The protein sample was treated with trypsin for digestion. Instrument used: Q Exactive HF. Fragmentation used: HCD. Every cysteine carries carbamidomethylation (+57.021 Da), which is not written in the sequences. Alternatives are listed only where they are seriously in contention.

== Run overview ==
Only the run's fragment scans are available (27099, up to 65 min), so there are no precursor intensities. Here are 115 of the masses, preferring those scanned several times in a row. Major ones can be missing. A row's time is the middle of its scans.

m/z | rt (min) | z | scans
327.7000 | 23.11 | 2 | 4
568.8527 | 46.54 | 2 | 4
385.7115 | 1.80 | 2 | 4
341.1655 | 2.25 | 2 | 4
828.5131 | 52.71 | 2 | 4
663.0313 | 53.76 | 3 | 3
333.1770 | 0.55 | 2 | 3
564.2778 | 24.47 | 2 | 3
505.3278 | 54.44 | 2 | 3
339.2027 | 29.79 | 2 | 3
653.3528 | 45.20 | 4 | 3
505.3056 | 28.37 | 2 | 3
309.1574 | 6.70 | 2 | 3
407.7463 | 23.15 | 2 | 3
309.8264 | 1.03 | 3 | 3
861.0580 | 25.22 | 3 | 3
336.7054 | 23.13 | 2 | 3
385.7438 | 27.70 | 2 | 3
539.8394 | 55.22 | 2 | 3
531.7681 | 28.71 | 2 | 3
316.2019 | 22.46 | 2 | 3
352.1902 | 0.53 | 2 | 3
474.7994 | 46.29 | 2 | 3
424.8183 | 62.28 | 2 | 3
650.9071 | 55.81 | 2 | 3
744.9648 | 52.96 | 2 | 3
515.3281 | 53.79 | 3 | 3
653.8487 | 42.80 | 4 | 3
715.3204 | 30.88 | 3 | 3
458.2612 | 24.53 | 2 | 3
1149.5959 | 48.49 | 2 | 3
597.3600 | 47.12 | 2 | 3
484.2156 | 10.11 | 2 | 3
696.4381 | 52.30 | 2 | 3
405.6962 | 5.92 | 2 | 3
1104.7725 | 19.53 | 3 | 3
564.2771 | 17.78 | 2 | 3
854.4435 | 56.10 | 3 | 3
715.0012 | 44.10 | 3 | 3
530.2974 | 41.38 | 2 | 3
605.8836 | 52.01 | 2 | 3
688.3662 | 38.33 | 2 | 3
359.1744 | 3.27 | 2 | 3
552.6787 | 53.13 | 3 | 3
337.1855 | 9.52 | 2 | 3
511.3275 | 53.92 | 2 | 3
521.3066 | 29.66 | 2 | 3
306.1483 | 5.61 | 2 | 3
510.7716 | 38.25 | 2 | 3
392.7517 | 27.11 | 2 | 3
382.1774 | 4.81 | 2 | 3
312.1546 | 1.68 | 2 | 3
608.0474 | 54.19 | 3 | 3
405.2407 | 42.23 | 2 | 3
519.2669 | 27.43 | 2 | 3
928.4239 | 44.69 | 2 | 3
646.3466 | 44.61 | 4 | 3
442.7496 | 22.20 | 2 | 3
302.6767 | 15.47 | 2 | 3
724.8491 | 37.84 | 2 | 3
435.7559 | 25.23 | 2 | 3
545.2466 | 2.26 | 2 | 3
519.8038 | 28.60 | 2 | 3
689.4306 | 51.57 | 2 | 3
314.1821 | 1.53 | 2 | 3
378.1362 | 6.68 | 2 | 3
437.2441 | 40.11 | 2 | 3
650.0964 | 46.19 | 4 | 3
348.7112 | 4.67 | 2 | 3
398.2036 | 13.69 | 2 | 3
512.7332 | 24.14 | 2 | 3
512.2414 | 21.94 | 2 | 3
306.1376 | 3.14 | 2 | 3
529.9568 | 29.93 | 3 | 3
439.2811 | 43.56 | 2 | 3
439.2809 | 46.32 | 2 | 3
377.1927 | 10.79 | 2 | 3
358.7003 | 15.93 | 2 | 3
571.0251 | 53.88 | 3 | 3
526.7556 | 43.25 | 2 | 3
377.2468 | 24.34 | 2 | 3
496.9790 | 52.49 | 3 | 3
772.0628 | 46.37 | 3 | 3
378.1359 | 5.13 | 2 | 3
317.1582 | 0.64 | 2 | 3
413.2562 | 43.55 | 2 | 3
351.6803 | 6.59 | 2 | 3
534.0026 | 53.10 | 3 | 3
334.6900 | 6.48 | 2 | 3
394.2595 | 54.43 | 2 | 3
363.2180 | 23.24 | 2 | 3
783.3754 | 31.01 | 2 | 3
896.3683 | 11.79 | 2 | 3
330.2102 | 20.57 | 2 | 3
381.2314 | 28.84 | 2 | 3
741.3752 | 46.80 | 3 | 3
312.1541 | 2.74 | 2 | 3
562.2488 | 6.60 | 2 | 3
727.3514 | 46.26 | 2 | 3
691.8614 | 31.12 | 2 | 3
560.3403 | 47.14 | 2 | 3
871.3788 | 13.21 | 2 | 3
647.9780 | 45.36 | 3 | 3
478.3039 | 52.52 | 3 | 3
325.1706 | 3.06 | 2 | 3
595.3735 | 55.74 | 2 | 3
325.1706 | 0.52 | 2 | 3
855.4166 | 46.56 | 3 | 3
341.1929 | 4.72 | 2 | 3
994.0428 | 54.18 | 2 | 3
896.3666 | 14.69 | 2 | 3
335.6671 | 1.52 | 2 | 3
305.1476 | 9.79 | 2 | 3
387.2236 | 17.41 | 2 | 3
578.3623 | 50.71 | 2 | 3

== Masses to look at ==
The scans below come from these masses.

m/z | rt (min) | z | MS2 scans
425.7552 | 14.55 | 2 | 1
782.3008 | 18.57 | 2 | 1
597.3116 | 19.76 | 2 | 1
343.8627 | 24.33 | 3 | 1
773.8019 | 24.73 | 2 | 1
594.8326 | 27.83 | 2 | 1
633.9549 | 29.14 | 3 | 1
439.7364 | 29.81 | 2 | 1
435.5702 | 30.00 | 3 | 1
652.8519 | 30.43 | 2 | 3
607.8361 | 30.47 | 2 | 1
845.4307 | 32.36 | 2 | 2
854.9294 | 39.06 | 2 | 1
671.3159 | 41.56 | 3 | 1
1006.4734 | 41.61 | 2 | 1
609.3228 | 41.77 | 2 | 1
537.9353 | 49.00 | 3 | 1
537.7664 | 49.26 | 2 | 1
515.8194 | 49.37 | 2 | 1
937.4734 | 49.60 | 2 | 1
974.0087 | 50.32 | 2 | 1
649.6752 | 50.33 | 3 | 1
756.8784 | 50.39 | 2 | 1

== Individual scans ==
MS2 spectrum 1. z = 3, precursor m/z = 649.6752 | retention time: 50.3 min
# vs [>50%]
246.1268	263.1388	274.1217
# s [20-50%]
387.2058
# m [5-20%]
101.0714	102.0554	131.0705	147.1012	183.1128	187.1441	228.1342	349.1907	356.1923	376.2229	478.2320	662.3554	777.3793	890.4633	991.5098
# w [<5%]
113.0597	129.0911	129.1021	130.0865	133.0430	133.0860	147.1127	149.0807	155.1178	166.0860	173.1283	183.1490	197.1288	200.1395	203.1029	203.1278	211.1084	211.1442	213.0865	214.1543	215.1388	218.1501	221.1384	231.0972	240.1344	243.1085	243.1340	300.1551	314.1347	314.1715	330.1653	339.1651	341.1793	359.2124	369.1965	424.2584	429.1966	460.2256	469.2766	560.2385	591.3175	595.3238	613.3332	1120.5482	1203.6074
Sequence: LNQIGSLTETLDAIEMAK (confident, 99%)
Fragment assignments: {"147.11": "y1+", "218.15": "y2+", "349.19": "y3+", "478.23": "y4+", "591.32": "y5+", "662.36": "y6+", "777.38": "y7+", "890.46": "y8+", "991.51": "y9+", "1120.55": "y10+", "228.13": "b2+", "356.19": "b3+", "469.28": "b4+", "613.33": "b6+", "129.10": "y1-H2O+", "130.09": "y1-NH3+", "460.23": "y4-H2O+", "211.11": "b2-NH3+", "339.17": "b3-NH3+", "595.32": "b6-H2O+", "200.14": "a2+", "101.07": "imm. Q", "102.06": "imm. E"}

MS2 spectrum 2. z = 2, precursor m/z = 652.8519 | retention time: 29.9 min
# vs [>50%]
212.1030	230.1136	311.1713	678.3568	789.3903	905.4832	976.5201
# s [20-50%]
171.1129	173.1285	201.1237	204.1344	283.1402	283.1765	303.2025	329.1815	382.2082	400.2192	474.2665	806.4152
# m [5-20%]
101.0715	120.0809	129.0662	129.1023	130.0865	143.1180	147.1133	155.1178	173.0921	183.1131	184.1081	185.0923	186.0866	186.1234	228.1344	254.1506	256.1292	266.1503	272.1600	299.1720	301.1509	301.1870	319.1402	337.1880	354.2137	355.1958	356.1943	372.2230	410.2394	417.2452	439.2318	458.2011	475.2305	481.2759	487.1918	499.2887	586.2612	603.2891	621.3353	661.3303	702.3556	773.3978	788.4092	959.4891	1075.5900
Sequence: GATVAVQGFGNVGK (confident, 99%)
Fragment assignments: {"147.11": "y1+", "204.13": "y2+", "303.20": "y3+", "417.25": "y4+", "474.27": "y5+", "621.34": "y6+", "678.36": "y7+", "806.42": "y8+", "905.48": "y9+", "976.52": "y10+", "1075.59": "y11+", "129.07": "b2+", "230.11": "b3+", "329.18": "b4+", "400.22": "b5+", "499.29": "b6+", "129.10": "y1-H2O+", "130.09": "y1-NH3+", "186.12": "y2-H2O+", "661.33": "y7-NH3+", "789.39": "y8-NH3+", "959.49": "y10-NH3+", "212.10": "b3-H2O+", "311.17": "b4-H2O+", "382.21": "b5-H2O+", "481.28": "b6-H2O+", "101.07": "a2+", "301.19": "a4+", "372.22": "a5+", "143.12": "internal VA-CO", "171.11": "internal VA", "173.09": "internal AT", "173.13": "internal TV-CO", "183.11": "internal TV-H2O", "186.09": "internal QG", "201.12": "internal TV", "228.13": "internal VQ", "254.15": "internal ATV-H2O", "272.16": "internal ATV", "299.17": "internal AVQ", "319.14": "internal FGN", "356.19": "internal AVQG", "120.08": "imm. F"}

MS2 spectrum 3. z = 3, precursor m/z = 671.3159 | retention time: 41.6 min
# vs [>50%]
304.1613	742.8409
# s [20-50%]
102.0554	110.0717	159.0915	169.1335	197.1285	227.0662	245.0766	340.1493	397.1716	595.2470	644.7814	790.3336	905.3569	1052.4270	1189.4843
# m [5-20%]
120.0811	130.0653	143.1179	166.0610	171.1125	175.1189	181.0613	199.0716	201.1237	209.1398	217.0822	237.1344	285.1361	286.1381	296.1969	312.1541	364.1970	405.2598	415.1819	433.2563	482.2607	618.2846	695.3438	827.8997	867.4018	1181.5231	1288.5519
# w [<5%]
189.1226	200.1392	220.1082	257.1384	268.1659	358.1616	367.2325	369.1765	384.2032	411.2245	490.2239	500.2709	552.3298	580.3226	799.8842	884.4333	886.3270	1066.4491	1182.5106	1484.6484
Sequence: EDLGIPVVHFDGDQADER (confident, 99%)
Fragment assignments: {"175.12": "y1+", "304.16": "y2+", "490.22": "y4+", "618.28": "y5+", "790.33": "y7+", "905.36": "y8+", "1052.43": "y9+", "1189.48": "y10+", "595.25": "y10++", "1288.55": "y11+", "644.78": "y11++", "742.84": "y13++", "827.90": "y15++", "884.43": "y16++", "245.08": "b2+", "358.16": "b3+", "415.18": "b4+", "227.07": "b2-H2O+", "340.15": "b3-H2O+", "397.17": "b4-H2O+", "102.06": "a1+", "217.08": "a2+", "143.12": "internal LG-CO", "169.13": "internal PV-CO", "171.11": "internal LG", "197.13": "internal PV", "209.14": "internal VH-CO", "237.13": "internal VH", "257.14": "internal HF-CO", "268.17": "internal GIP", "285.14": "internal HF", "286.14": "internal DLG", "296.20": "internal PVV", "367.23": "internal GIPV", "384.20": "internal VHF", "433.26": "internal PVVH", "580.32": "internal PVVHF", "110.07": "imm. H", "120.08": "imm. F"}

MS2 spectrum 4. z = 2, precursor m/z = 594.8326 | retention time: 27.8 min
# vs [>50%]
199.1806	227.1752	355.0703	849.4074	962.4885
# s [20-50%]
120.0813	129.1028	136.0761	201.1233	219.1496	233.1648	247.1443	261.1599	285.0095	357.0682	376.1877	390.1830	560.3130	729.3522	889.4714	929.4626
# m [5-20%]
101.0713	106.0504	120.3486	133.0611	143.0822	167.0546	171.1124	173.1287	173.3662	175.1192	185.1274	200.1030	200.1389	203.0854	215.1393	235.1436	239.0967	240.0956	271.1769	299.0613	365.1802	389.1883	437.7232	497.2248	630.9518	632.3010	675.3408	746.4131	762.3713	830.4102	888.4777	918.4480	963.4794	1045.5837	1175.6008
Sequence: ILISSDGNTLR (confident, 99%)
Fragment assignments: {"175.12": "y1+", "560.31": "y5+", "675.34": "y6+", "762.37": "y7+", "849.41": "y8+", "962.49": "y9+", "227.18": "b2+", "271.18": "y2-NH3+", "199.18": "a2+"}

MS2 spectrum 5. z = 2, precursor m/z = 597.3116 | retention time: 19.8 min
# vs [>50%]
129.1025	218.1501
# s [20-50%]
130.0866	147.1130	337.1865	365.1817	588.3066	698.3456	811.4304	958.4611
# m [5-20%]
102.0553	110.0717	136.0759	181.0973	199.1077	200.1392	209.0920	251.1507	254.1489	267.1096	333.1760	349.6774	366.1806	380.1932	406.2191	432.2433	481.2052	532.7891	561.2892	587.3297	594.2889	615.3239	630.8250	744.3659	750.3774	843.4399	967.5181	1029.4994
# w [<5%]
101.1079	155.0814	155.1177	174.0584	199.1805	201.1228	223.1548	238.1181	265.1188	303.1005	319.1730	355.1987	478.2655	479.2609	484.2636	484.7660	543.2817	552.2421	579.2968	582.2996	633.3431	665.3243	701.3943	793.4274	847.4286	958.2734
Sequence: EPGVLHEVDAK (confident, 99%)
Fragment assignments: {"147.11": "y1+", "218.15": "y2+", "333.18": "y3+", "432.24": "y4+", "561.29": "y5+", "698.35": "y6+", "349.68": "y6++", "811.43": "y7+", "406.22": "y7++", "967.52": "y9+", "484.26": "y9++", "532.79": "y10++", "633.34": "b6+", "129.10": "y1-H2O+", "130.09": "y1-NH3+", "200.14": "y2-H2O+", "201.12": "y2-NH3+", "543.28": "y5-H2O+", "793.43": "y7-H2O+", "209.09": "b2-H2O+", "365.18": "b4-H2O+", "478.27": "b5-H2O+", "615.32": "b6-H2O+", "744.37": "b7-H2O+", "843.44": "b8-H2O+", "958.46": "b9-H2O+", "1029.50": "b10-H2O+", "102.06": "a1+", "199.11": "a2+", "588.31": "parent-H2O++", "155.08": "internal PG", "223.15": "internal LH-CO", "251.15": "internal LH", "254.15": "internal PGV", "267.11": "internal HE", "380.19": "internal LHE", "479.26": "internal VLHE", "481.21": "internal HEVD", "101.11": "imm. K", "110.07": "imm. H", "484.77": "y9++ isotope"}

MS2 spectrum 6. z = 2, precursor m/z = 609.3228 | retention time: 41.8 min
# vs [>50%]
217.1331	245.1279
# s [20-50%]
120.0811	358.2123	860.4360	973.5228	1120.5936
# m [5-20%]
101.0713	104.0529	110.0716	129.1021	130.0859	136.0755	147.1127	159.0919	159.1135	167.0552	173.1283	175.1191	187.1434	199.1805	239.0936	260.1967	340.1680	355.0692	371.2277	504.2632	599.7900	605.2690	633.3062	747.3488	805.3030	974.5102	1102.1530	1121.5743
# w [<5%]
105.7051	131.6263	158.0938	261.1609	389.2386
Sequence: PFLINEDELK (confident, 99%)
Fragment assignments: {"147.11": "y1+", "260.20": "y2+", "389.24": "y3+", "504.26": "y4+", "633.31": "y5+", "747.35": "y6+", "860.44": "y7+", "973.52": "y8+", "1120.59": "y9+", "245.13": "b2+", "358.21": "b3+", "129.10": "y1-H2O+", "130.09": "y1-NH3+", "371.23": "y3-H2O+", "217.13": "a2+", "261.16": "internal FL", "120.08": "imm. F"}

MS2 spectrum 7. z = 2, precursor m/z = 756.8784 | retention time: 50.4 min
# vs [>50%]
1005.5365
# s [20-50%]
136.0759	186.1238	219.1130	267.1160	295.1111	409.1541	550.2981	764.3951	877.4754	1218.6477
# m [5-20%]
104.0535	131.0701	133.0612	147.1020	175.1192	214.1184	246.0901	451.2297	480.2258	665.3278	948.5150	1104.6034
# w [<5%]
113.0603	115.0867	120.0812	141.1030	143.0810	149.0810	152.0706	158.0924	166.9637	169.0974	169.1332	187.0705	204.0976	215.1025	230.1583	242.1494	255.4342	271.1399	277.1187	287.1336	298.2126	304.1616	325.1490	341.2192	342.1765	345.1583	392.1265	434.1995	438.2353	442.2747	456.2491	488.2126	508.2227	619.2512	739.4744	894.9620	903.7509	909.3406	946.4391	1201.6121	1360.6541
Sequence: YMNVGAIVDVFER (confident, 99%)
Fragment assignments: {"175.12": "y1+", "304.16": "y2+", "451.23": "y3+", "550.30": "y4+", "665.33": "y5+", "764.40": "y6+", "877.48": "y7+", "948.52": "y8+", "1005.54": "y9+", "1104.60": "y10+", "1218.65": "y11+", "295.11": "b2+", "409.15": "b3+", "508.22": "b4+", "158.09": "y1-NH3+", "287.13": "y2-NH3+", "434.20": "y3-NH3+", "1201.61": "y11-NH3+", "392.13": "b3-NH3+", "619.25": "b6-NH3+", "946.44": "b9-NH3+", "267.12": "a2+", "480.23": "a4+", "186.12": "internal NV-CO", "214.12": "internal NV", "215.10": "internal VD", "242.15": "internal GAI", "246.09": "internal MN", "271.14": "internal NVG", "277.12": "internal FE", "341.22": "internal VGAI", "342.18": "internal NVGA", "345.16": "internal MNV", "104.05": "imm. M", "120.08": "imm. F", "136.08": "imm. Y"}

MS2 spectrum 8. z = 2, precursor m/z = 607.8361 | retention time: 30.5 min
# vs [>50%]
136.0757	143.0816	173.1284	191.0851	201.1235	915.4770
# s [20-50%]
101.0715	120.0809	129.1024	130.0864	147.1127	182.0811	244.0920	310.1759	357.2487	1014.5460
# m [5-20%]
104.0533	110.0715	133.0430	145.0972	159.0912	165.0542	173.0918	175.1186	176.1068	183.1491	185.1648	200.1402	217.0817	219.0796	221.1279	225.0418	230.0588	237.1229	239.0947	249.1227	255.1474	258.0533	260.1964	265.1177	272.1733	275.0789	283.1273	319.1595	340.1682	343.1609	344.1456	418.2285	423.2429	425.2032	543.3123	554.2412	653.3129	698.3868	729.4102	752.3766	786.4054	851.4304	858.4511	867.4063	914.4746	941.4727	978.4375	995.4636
Sequence: SLVGESVGEPLK (confident, 99%)
Fragment assignments: {"147.11": "y1+", "260.20": "y2+", "357.25": "y3+", "543.31": "y5+", "729.41": "y7+", "858.45": "y8+", "915.48": "y9+", "1014.55": "y10+", "201.12": "b2+", "129.10": "y1-H2O+", "130.09": "y1-NH3+", "173.13": "a2+"}

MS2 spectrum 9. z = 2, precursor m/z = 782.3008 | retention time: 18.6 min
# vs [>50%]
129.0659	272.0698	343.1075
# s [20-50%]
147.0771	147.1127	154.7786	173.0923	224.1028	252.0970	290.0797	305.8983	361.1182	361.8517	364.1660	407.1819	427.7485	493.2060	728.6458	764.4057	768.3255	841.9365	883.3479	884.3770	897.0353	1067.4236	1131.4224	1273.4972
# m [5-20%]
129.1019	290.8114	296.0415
Sequence: ECAATM(ox)DFQEGCK with an M+1 precursor (confident, 99%)
Fragment assignments: {"147.11": "y1+", "364.17": "y3+", "493.21": "y4+", "768.33": "y6+", "883.35": "y7+", "1131.42": "y9+", "1273.50": "y11+", "290.08": "b2+", "361.12": "b3+", "129.10": "y1-H2O+", "272.07": "b2-H2O+", "343.11": "b3-H2O+", "173.09": "internal AT"}

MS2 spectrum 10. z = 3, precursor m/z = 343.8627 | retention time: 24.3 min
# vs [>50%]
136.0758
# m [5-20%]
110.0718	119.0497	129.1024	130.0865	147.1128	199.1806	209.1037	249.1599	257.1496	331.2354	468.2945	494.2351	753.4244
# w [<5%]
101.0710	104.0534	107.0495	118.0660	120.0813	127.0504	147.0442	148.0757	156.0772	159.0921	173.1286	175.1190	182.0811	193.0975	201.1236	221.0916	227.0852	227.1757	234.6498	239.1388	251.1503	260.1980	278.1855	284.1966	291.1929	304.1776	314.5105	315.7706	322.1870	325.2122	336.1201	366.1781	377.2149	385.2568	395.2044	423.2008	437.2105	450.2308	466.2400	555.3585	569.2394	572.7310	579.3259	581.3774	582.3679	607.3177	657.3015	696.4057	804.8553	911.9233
Sequence: IYGDLHALK (confident, 99%)
Fragment assignments: {"147.11": "y1+", "260.20": "y2+", "331.24": "y3+", "468.29": "y4+", "234.65": "y4++", "581.38": "y5+", "291.19": "y5++", "696.41": "y6+", "753.42": "y7+", "377.21": "y7++", "129.10": "y1-H2O+", "130.09": "y1-NH3+", "450.23": "y8-NH3++", "249.16": "a2+", "193.10": "internal YG-CO", "209.10": "internal HA", "221.09": "internal YG", "251.15": "internal LH", "322.19": "internal LHA", "336.12": "internal YGD", "366.18": "internal DLH", "423.20": "internal GDLH", "110.07": "imm. H", "136.08": "imm. Y"}

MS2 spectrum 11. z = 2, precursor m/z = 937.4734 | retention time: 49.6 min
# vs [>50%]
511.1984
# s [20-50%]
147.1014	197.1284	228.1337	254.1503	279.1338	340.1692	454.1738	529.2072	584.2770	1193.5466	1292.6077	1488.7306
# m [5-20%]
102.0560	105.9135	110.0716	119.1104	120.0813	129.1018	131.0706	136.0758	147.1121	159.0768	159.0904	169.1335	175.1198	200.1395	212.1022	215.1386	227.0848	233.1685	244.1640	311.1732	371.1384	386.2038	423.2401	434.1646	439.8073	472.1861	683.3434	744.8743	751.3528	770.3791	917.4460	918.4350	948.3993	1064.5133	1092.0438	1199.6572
Sequence: GTINPVVEFFSVHNGEK (confident, 99%)
Fragment assignments: {"147.11": "y1+", "584.28": "y5+", "683.34": "y6+", "770.38": "y7+", "917.45": "y8+", "1064.51": "y9+", "1193.55": "y10+", "1292.61": "y11+", "1488.73": "y13+", "744.87": "y13++", "159.08": "b2+", "386.20": "b4+", "129.10": "y1-H2O+", "254.15": "b3-H2O+", "244.16": "a3+", "102.06": "imm. E", "110.07": "imm. H", "120.08": "imm. F"}

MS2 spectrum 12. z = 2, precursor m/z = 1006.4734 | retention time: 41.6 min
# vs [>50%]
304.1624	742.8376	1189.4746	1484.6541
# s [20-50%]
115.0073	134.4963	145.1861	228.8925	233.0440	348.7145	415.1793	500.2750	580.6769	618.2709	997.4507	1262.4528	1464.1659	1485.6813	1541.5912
Same neutral mass as scan 3, at another charge and at about the same time. Recurring here: that scan's b4+, y2+, y5+, y10+ and y13++.
Sequence: EDLGIPVVHFDGDQADER (tentative, 60%)
Fragment assignments: {"304.16": "y2+", "618.27": "y5+", "1189.47": "y10+", "1484.65": "y13+", "742.84": "y13++", "415.18": "b4+", "997.45": "parent-H2O++"}

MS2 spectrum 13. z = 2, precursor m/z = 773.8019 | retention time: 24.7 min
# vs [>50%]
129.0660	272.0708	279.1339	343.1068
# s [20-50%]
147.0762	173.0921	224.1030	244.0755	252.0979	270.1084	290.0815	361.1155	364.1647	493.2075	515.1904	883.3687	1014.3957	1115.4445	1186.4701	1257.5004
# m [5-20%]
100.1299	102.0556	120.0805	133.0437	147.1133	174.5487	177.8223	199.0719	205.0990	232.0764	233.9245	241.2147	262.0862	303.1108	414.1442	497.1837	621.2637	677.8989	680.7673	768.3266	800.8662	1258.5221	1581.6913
Sequence: ECAATMDFQEGCK (confident, 99%)
Fragment assignments: {"147.11": "y1+", "364.16": "y3+", "493.21": "y4+", "621.26": "y5+", "768.33": "y6+", "883.37": "y7+", "1014.40": "y8+", "1115.44": "y9+", "1186.47": "y10+", "1257.50": "y11+", "290.08": "b2+", "361.12": "b3+", "272.07": "b2-H2O+", "343.11": "b3-H2O+", "414.14": "b4-H2O+", "515.19": "b5-H2O+", "102.06": "a1+", "262.09": "a2+", "173.09": "internal AT", "232.08": "internal CA", "303.11": "internal CAA", "120.08": "imm. F", "133.04": "imm. C(cam)"}

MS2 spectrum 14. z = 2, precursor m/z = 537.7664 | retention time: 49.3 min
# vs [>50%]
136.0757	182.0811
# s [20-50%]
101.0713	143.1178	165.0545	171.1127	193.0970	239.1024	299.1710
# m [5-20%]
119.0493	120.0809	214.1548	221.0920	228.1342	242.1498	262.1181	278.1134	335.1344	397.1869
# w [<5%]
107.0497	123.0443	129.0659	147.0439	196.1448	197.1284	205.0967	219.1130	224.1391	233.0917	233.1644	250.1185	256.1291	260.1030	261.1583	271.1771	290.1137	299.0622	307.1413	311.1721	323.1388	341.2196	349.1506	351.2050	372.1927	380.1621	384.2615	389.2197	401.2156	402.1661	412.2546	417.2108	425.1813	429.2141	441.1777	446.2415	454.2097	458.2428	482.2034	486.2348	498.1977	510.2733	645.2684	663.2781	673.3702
Sequence: AVQIFGGYGY (confident, 99%)
Fragment assignments: {"182.08": "y1+", "239.10": "y2+", "402.17": "y3+", "663.28": "y6+", "171.11": "b2+", "299.17": "b3+", "412.25": "b4+", "673.37": "b7+", "221.09": "y2-H2O+", "441.18": "y4-H2O+", "143.12": "a2+", "271.18": "a3+", "384.26": "a4+", "205.10": "internal FG", "214.15": "internal QI-CO", "228.13": "internal VQ", "233.16": "internal IF-CO", "242.15": "internal QI", "261.16": "internal IF", "262.12": "internal FGG", "278.11": "internal GGY", "335.13": "internal GGYG", "341.22": "internal VQI", "389.22": "internal QIF", "425.18": "internal FGGY", "446.24": "internal QIFG", "101.07": "imm. Q", "120.08": "imm. F", "136.08": "imm. Y"}

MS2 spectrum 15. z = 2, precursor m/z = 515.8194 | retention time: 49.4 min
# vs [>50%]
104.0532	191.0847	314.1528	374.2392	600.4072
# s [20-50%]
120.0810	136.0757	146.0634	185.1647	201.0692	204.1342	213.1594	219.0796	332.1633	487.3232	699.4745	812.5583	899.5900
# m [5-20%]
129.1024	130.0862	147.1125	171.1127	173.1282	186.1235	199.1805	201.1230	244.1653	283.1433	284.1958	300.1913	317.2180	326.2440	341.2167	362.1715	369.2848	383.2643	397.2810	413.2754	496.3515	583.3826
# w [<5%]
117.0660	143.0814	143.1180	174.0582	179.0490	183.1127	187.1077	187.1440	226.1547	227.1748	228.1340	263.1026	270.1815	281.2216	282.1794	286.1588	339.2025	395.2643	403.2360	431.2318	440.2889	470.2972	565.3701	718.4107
Sequence: MSLVLIGLGK (confident, 99%)
Fragment assignments: {"147.11": "y1+", "204.13": "y2+", "317.22": "y3+", "374.24": "y4+", "487.32": "y5+", "244.17": "y5++", "600.41": "y6+", "699.47": "y7+", "812.56": "y8+", "899.59": "y9+", "219.08": "b2+", "332.16": "b3+", "431.23": "b4+", "129.10": "y1-H2O+", "130.09": "y1-NH3+", "186.12": "y2-H2O+", "187.11": "y2-NH3+", "300.19": "y3-NH3+", "470.30": "y5-NH3+", "583.38": "y6-NH3+", "201.07": "b2-H2O+", "314.15": "b3-H2O+", "191.08": "a2+", "403.24": "a4+", "143.12": "internal IG-CO", "171.11": "internal IG", "173.13": "internal SL-CO", "183.11": "internal SL-H2O", "185.16": "internal LV-CO", "199.18": "internal LI-CO", "201.12": "internal SL", "213.16": "internal LV", "227.17": "internal LI", "228.13": "internal GLG", "284.20": "internal LIG", "326.24": "internal LVL", "341.22": "internal IGLG", "383.26": "internal VLIG", "397.28": "internal LIGL", "413.28": "internal SLVL", "104.05": "imm. M"}

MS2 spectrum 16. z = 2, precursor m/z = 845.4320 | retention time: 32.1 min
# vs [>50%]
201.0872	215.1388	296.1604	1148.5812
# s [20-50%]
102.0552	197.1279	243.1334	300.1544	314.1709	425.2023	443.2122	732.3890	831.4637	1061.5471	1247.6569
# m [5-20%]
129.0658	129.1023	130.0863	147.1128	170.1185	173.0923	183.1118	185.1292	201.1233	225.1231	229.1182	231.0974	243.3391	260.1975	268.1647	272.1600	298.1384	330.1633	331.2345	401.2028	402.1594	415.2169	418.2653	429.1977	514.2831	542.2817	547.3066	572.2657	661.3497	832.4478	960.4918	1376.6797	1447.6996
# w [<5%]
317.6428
Sequence: unassigned

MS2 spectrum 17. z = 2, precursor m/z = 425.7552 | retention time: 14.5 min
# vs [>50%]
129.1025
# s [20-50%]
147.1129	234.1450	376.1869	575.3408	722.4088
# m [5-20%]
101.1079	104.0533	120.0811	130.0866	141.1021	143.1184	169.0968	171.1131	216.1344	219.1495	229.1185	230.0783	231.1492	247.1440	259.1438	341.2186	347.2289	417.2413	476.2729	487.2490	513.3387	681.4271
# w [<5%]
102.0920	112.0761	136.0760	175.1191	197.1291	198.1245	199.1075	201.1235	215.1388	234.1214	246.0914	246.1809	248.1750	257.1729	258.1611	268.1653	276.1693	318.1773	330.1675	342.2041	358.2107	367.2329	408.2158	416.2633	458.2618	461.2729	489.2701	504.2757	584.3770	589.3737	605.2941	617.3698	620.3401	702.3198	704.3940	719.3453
Sequence: KFVEISK (confident, 99%)
Fragment assignments: {"147.11": "y1+", "234.15": "y2+", "347.23": "y3+", "476.27": "y4+", "575.34": "y5+", "722.41": "y6+", "276.17": "b2+", "504.28": "b4+", "617.37": "b5+", "704.39": "b6+", "129.10": "y1-H2O+", "130.09": "y1-NH3+", "216.13": "y2-H2O+", "458.26": "y4-H2O+", "258.16": "b2-H2O+", "259.14": "b2-NH3+", "358.21": "b3-NH3+", "487.25": "b4-NH3+", "101.11": "a1+", "248.18": "a2+", "589.37": "a5+", "417.24": "parent-NH3++", "201.12": "internal IS", "219.15": "internal FV-CO", "229.12": "internal VE", "247.14": "internal FV", "330.17": "internal EIS", "342.20": "internal VEI", "376.19": "internal FVE", "489.27": "internal FVEI", "120.08": "imm. F"}

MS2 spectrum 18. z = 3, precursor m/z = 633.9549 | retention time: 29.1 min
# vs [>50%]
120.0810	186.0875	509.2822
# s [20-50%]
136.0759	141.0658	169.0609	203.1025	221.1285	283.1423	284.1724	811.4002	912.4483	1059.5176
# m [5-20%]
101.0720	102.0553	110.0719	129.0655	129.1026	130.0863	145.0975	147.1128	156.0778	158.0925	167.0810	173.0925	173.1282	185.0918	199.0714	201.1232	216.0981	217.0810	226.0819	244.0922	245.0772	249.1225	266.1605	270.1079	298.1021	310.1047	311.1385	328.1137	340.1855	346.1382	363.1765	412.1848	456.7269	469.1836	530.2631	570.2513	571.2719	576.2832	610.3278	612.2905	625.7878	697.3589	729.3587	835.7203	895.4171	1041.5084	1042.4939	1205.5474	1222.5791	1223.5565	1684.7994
Sequence: ANEDTFYFTNSTPQHK (confident, 99%)
Fragment assignments: {"147.11": "y1+", "284.17": "y2+", "509.28": "y4+", "610.33": "y5+", "697.36": "y6+", "811.40": "y7+", "912.45": "y8+", "456.73": "y8++", "1059.52": "y9+", "530.26": "y9++", "1222.58": "y10+", "186.09": "b2+", "129.10": "y1-H2O+", "130.09": "y1-NH3+", "266.16": "y2-H2O+", "895.42": "y8-NH3+", "1041.51": "y9-H2O+", "1042.49": "y9-NH3+", "1205.55": "y10-NH3+", "169.06": "b2-NH3+", "298.10": "b3-NH3+", "158.09": "a2+", "199.07": "internal DT-H2O", "216.10": "internal TN", "217.08": "internal DT", "221.13": "internal TF-CO", "226.08": "internal NE-H2O", "244.09": "internal NE", "245.08": "internal ED", "249.12": "internal TF", "283.14": "internal FY-CO", "311.14": "internal FY", "363.18": "internal PQH", "412.18": "internal TFY", "101.07": "imm. Q", "102.06": "imm. E", "110.07": "imm. H", "120.08": "imm. F", "136.08": "imm. Y"}

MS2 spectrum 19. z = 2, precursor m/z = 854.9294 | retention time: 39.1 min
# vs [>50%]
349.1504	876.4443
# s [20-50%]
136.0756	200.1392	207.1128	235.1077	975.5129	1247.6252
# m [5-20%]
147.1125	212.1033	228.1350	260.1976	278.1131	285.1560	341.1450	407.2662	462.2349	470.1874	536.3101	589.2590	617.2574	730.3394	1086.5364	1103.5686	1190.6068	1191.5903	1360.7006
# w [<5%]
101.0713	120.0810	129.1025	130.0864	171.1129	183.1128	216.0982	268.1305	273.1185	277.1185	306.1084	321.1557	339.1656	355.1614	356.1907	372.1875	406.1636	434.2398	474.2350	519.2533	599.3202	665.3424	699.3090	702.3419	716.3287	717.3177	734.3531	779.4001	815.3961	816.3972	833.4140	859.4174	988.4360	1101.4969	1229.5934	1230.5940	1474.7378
Sequence: AYNLGSQVPNEEFIK (confident, 99%)
Fragment assignments: {"147.11": "y1+", "260.20": "y2+", "407.27": "y3+", "536.31": "y4+", "665.34": "y5+", "779.40": "y6+", "876.44": "y7+", "975.51": "y8+", "1103.57": "y9+", "1190.61": "y10+", "1247.63": "y11+", "1360.70": "y12+", "1474.74": "y13+", "235.11": "b2+", "349.15": "b3+", "462.23": "b4+", "519.25": "b5+", "734.35": "b7+", "833.41": "b8+", "129.10": "y1-H2O+", "130.09": "y1-NH3+", "859.42": "y7-NH3+", "1086.54": "y9-NH3+", "1229.59": "y11-H2O+", "1230.59": "y11-NH3+", "589.26": "b6-NH3+", "716.33": "b7-H2O+", "717.32": "b7-NH3+", "815.40": "b8-H2O+", "816.40": "b8-NH3+", "207.11": "a2+", "321.16": "a3+", "434.24": "a4+", "171.11": "internal LG", "200.14": "internal NL-CO", "212.10": "internal PN", "216.10": "internal SQ", "228.14": "internal NL", "273.12": "internal GSQ", "277.12": "internal EF", "278.11": "internal YN", "285.16": "internal NLG", "341.15": "internal PNE", "372.19": "internal NLGS", "406.16": "internal EEF", "470.19": "internal PNEE", "617.26": "internal PNEEF", "730.34": "internal PNEEFI", "101.07": "imm. Q", "120.08": "imm. F", "136.08": "imm. Y"}

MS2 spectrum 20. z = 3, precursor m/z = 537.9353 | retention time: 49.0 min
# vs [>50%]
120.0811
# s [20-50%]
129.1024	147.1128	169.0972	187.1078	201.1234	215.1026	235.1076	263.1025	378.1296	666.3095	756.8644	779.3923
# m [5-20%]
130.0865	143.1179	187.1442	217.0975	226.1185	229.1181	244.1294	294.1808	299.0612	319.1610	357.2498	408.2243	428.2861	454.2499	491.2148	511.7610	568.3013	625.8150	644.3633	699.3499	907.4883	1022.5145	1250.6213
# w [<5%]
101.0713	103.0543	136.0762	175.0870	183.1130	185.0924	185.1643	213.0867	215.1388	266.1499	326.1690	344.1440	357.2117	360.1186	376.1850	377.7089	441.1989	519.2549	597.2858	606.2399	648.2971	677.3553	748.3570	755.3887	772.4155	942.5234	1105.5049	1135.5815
Sequence: VDFDLDKIEENFK (confident, 99%)
Fragment assignments: {"147.11": "y1+", "294.18": "y2+", "408.22": "y3+", "666.31": "y5+", "779.39": "y6+", "907.49": "y7+", "454.25": "y7++", "1022.51": "y8+", "511.76": "y8++", "568.30": "y9++", "1250.62": "y10+", "625.82": "y10++", "699.35": "y11++", "756.86": "y12++", "215.10": "b2+", "129.10": "y1-H2O+", "130.09": "y1-NH3+", "519.25": "y4-H2O+", "648.30": "y5-H2O+", "748.36": "y12-NH3++", "187.11": "a2+", "201.12": "internal DL-CO", "229.12": "internal DL", "235.11": "internal DF-CO", "244.13": "internal DK", "263.10": "internal DF", "344.14": "internal DLD", "357.21": "internal LDK", "376.19": "internal FDL", "378.13": "internal DFD", "491.21": "internal DFDL", "120.08": "imm. F"}

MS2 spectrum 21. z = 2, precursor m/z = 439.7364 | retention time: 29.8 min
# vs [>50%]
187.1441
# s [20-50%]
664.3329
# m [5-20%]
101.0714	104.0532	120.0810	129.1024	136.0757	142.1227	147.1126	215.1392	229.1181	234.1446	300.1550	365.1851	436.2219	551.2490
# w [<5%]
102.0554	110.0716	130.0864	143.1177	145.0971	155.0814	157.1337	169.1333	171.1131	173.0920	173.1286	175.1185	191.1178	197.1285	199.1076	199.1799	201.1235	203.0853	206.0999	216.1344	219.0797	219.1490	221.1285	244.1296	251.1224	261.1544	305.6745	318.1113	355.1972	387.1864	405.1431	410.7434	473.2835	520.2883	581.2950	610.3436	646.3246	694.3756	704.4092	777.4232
Sequence: TILDAMSK (confident, 99%)
Fragment assignments: {"147.11": "y1+", "234.14": "y2+", "365.19": "y3+", "436.22": "y4+", "551.25": "y5+", "664.33": "y6+", "777.42": "y7+", "215.14": "b2+", "129.10": "y1-H2O+", "130.09": "y1-NH3+", "216.13": "y2-H2O+", "646.32": "y6-H2O+", "197.13": "b2-H2O+", "187.14": "a2+", "201.12": "internal LD-CO", "203.09": "internal AM", "219.08": "internal MS", "229.12": "internal LD", "300.16": "internal LDA", "318.11": "internal DAM", "405.14": "internal DAMS", "104.05": "imm. M"}

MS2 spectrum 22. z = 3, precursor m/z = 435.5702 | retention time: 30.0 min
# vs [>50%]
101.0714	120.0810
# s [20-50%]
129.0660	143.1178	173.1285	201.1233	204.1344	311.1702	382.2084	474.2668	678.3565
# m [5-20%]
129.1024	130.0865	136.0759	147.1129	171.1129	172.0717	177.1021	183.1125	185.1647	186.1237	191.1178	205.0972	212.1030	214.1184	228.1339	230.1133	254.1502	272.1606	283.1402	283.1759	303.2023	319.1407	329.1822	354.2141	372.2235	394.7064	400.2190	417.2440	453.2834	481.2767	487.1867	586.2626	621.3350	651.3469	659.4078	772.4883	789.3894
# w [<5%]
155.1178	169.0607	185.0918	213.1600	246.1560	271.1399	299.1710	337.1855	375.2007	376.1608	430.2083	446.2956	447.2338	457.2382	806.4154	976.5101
Same neutral mass as scan 2, in a different charge state and at about the same time. Shared peaks include scan 2's y1+, y2+, y3+, y4+, y5+, y6+, y7+ and y8+.
Sequence: GATVAVQGFGNVGK (confident, 99%)
Fragment assignments: {"147.11": "y1+", "204.13": "y2+", "303.20": "y3+", "417.24": "y4+", "474.27": "y5+", "621.34": "y6+", "311.17": "y6++", "678.36": "y7+", "806.42": "y8+", "129.07": "b2+", "230.11": "b3+", "329.18": "b4+", "400.22": "b5+", "129.10": "y1-H2O+", "130.09": "y1-NH3+", "186.12": "y2-H2O+", "457.24": "y5-NH3+", "789.39": "y8-NH3+", "212.10": "b3-H2O+", "382.21": "b5-H2O+", "481.28": "b6-H2O+", "101.07": "a2+", "372.22": "a5+", "143.12": "internal VA-CO", "171.11": "internal VA", "172.07": "internal GN", "173.13": "internal TV-CO", "177.10": "internal GF-CO", "183.11": "internal TV-H2O", "201.12": "internal TV", "205.10": "internal GF", "214.12": "internal NV", "228.13": "internal VQ", "254.15": "internal ATV-H2O", "271.14": "internal GNV", "272.16": "internal ATV", "299.17": "internal AVQ", "319.14": "internal FGN", "376.16": "internal GFGN", "120.08": "imm. F"}

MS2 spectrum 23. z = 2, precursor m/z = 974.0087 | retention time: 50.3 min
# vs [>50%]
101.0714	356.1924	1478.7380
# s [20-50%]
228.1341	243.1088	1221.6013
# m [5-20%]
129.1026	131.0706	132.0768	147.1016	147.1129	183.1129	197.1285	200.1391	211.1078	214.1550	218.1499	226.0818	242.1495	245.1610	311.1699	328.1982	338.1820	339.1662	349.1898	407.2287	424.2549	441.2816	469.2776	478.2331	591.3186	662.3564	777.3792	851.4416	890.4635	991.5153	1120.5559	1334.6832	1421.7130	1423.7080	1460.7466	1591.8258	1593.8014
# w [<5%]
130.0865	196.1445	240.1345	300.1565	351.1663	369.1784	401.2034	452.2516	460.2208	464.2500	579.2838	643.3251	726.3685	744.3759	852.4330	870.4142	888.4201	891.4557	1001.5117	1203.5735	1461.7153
Same neutral mass as scan 1, at another charge and at about the same time. Shared peaks include scan 1's y3+, y4+, y5+, y6+, y7+, y8+, y9+ and y10+.
Sequence: LNQIGSLTETLDAIEMAK (confident, 99%)
Fragment assignments: {"147.11": "y1+", "218.15": "y2+", "349.19": "y3+", "478.23": "y4+", "591.32": "y5+", "662.36": "y6+", "777.38": "y7+", "890.46": "y8+", "991.52": "y9+", "1120.56": "y10+", "1221.60": "y11+", "1334.68": "y12+", "1421.71": "y13+", "1478.74": "y14+", "1591.83": "y15+", "228.13": "b2+", "356.19": "b3+", "469.28": "b4+", "129.10": "y1-H2O+", "130.09": "y1-NH3+", "460.22": "y4-H2O+", "1461.72": "y14-NH3+", "851.44": "y16-H2O++", "211.11": "b2-NH3+", "338.18": "b3-H2O+", "339.17": "b3-NH3+", "452.25": "b4-NH3+", "200.14": "a2+", "328.20": "a3+", "441.28": "a4+", "214.16": "internal QI-CO", "242.15": "internal QI", "243.11": "internal NQ", "300.16": "internal LDA", "401.20": "internal TLDA", "101.07": "imm. Q"}

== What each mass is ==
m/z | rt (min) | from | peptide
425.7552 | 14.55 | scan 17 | KFVEISK
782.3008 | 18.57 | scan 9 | ECAATM(ox)DFQEGCK with an M+1 precursor
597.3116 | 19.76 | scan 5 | EPGVLHEVDAK
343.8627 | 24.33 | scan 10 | IYGDLHALK
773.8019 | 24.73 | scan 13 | ECAATMDFQEGCK
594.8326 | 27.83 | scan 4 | ILISSDGNTLR
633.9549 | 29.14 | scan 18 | ANEDTFYFTNSTPQHK
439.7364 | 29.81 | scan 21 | TILDAMSK
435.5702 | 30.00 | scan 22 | GATVAVQGFGNVGK
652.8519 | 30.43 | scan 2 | GATVAVQGFGNVGK
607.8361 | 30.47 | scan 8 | SLVGESVGEPLK
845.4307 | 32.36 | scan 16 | unknown
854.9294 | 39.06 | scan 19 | AYNLGSQVPNEEFIK
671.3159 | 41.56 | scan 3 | EDLGIPVVHFDGDQADER
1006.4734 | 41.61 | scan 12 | EDLGIPVVHFDGDQADER (uncertain)
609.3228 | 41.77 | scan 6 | PFLINEDELK
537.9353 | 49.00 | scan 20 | VDFDLDKIEENFK
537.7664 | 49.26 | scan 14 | AVQIFGGYGY
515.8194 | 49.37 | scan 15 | MSLVLIGLGK
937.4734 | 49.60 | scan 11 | GTINPVVEFFSVHNGEK
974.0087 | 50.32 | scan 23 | LNQIGSLTETLDAIEMAK
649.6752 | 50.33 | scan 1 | LNQIGSLTETLDAIEMAK
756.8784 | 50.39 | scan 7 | YMNVGAIVDVFER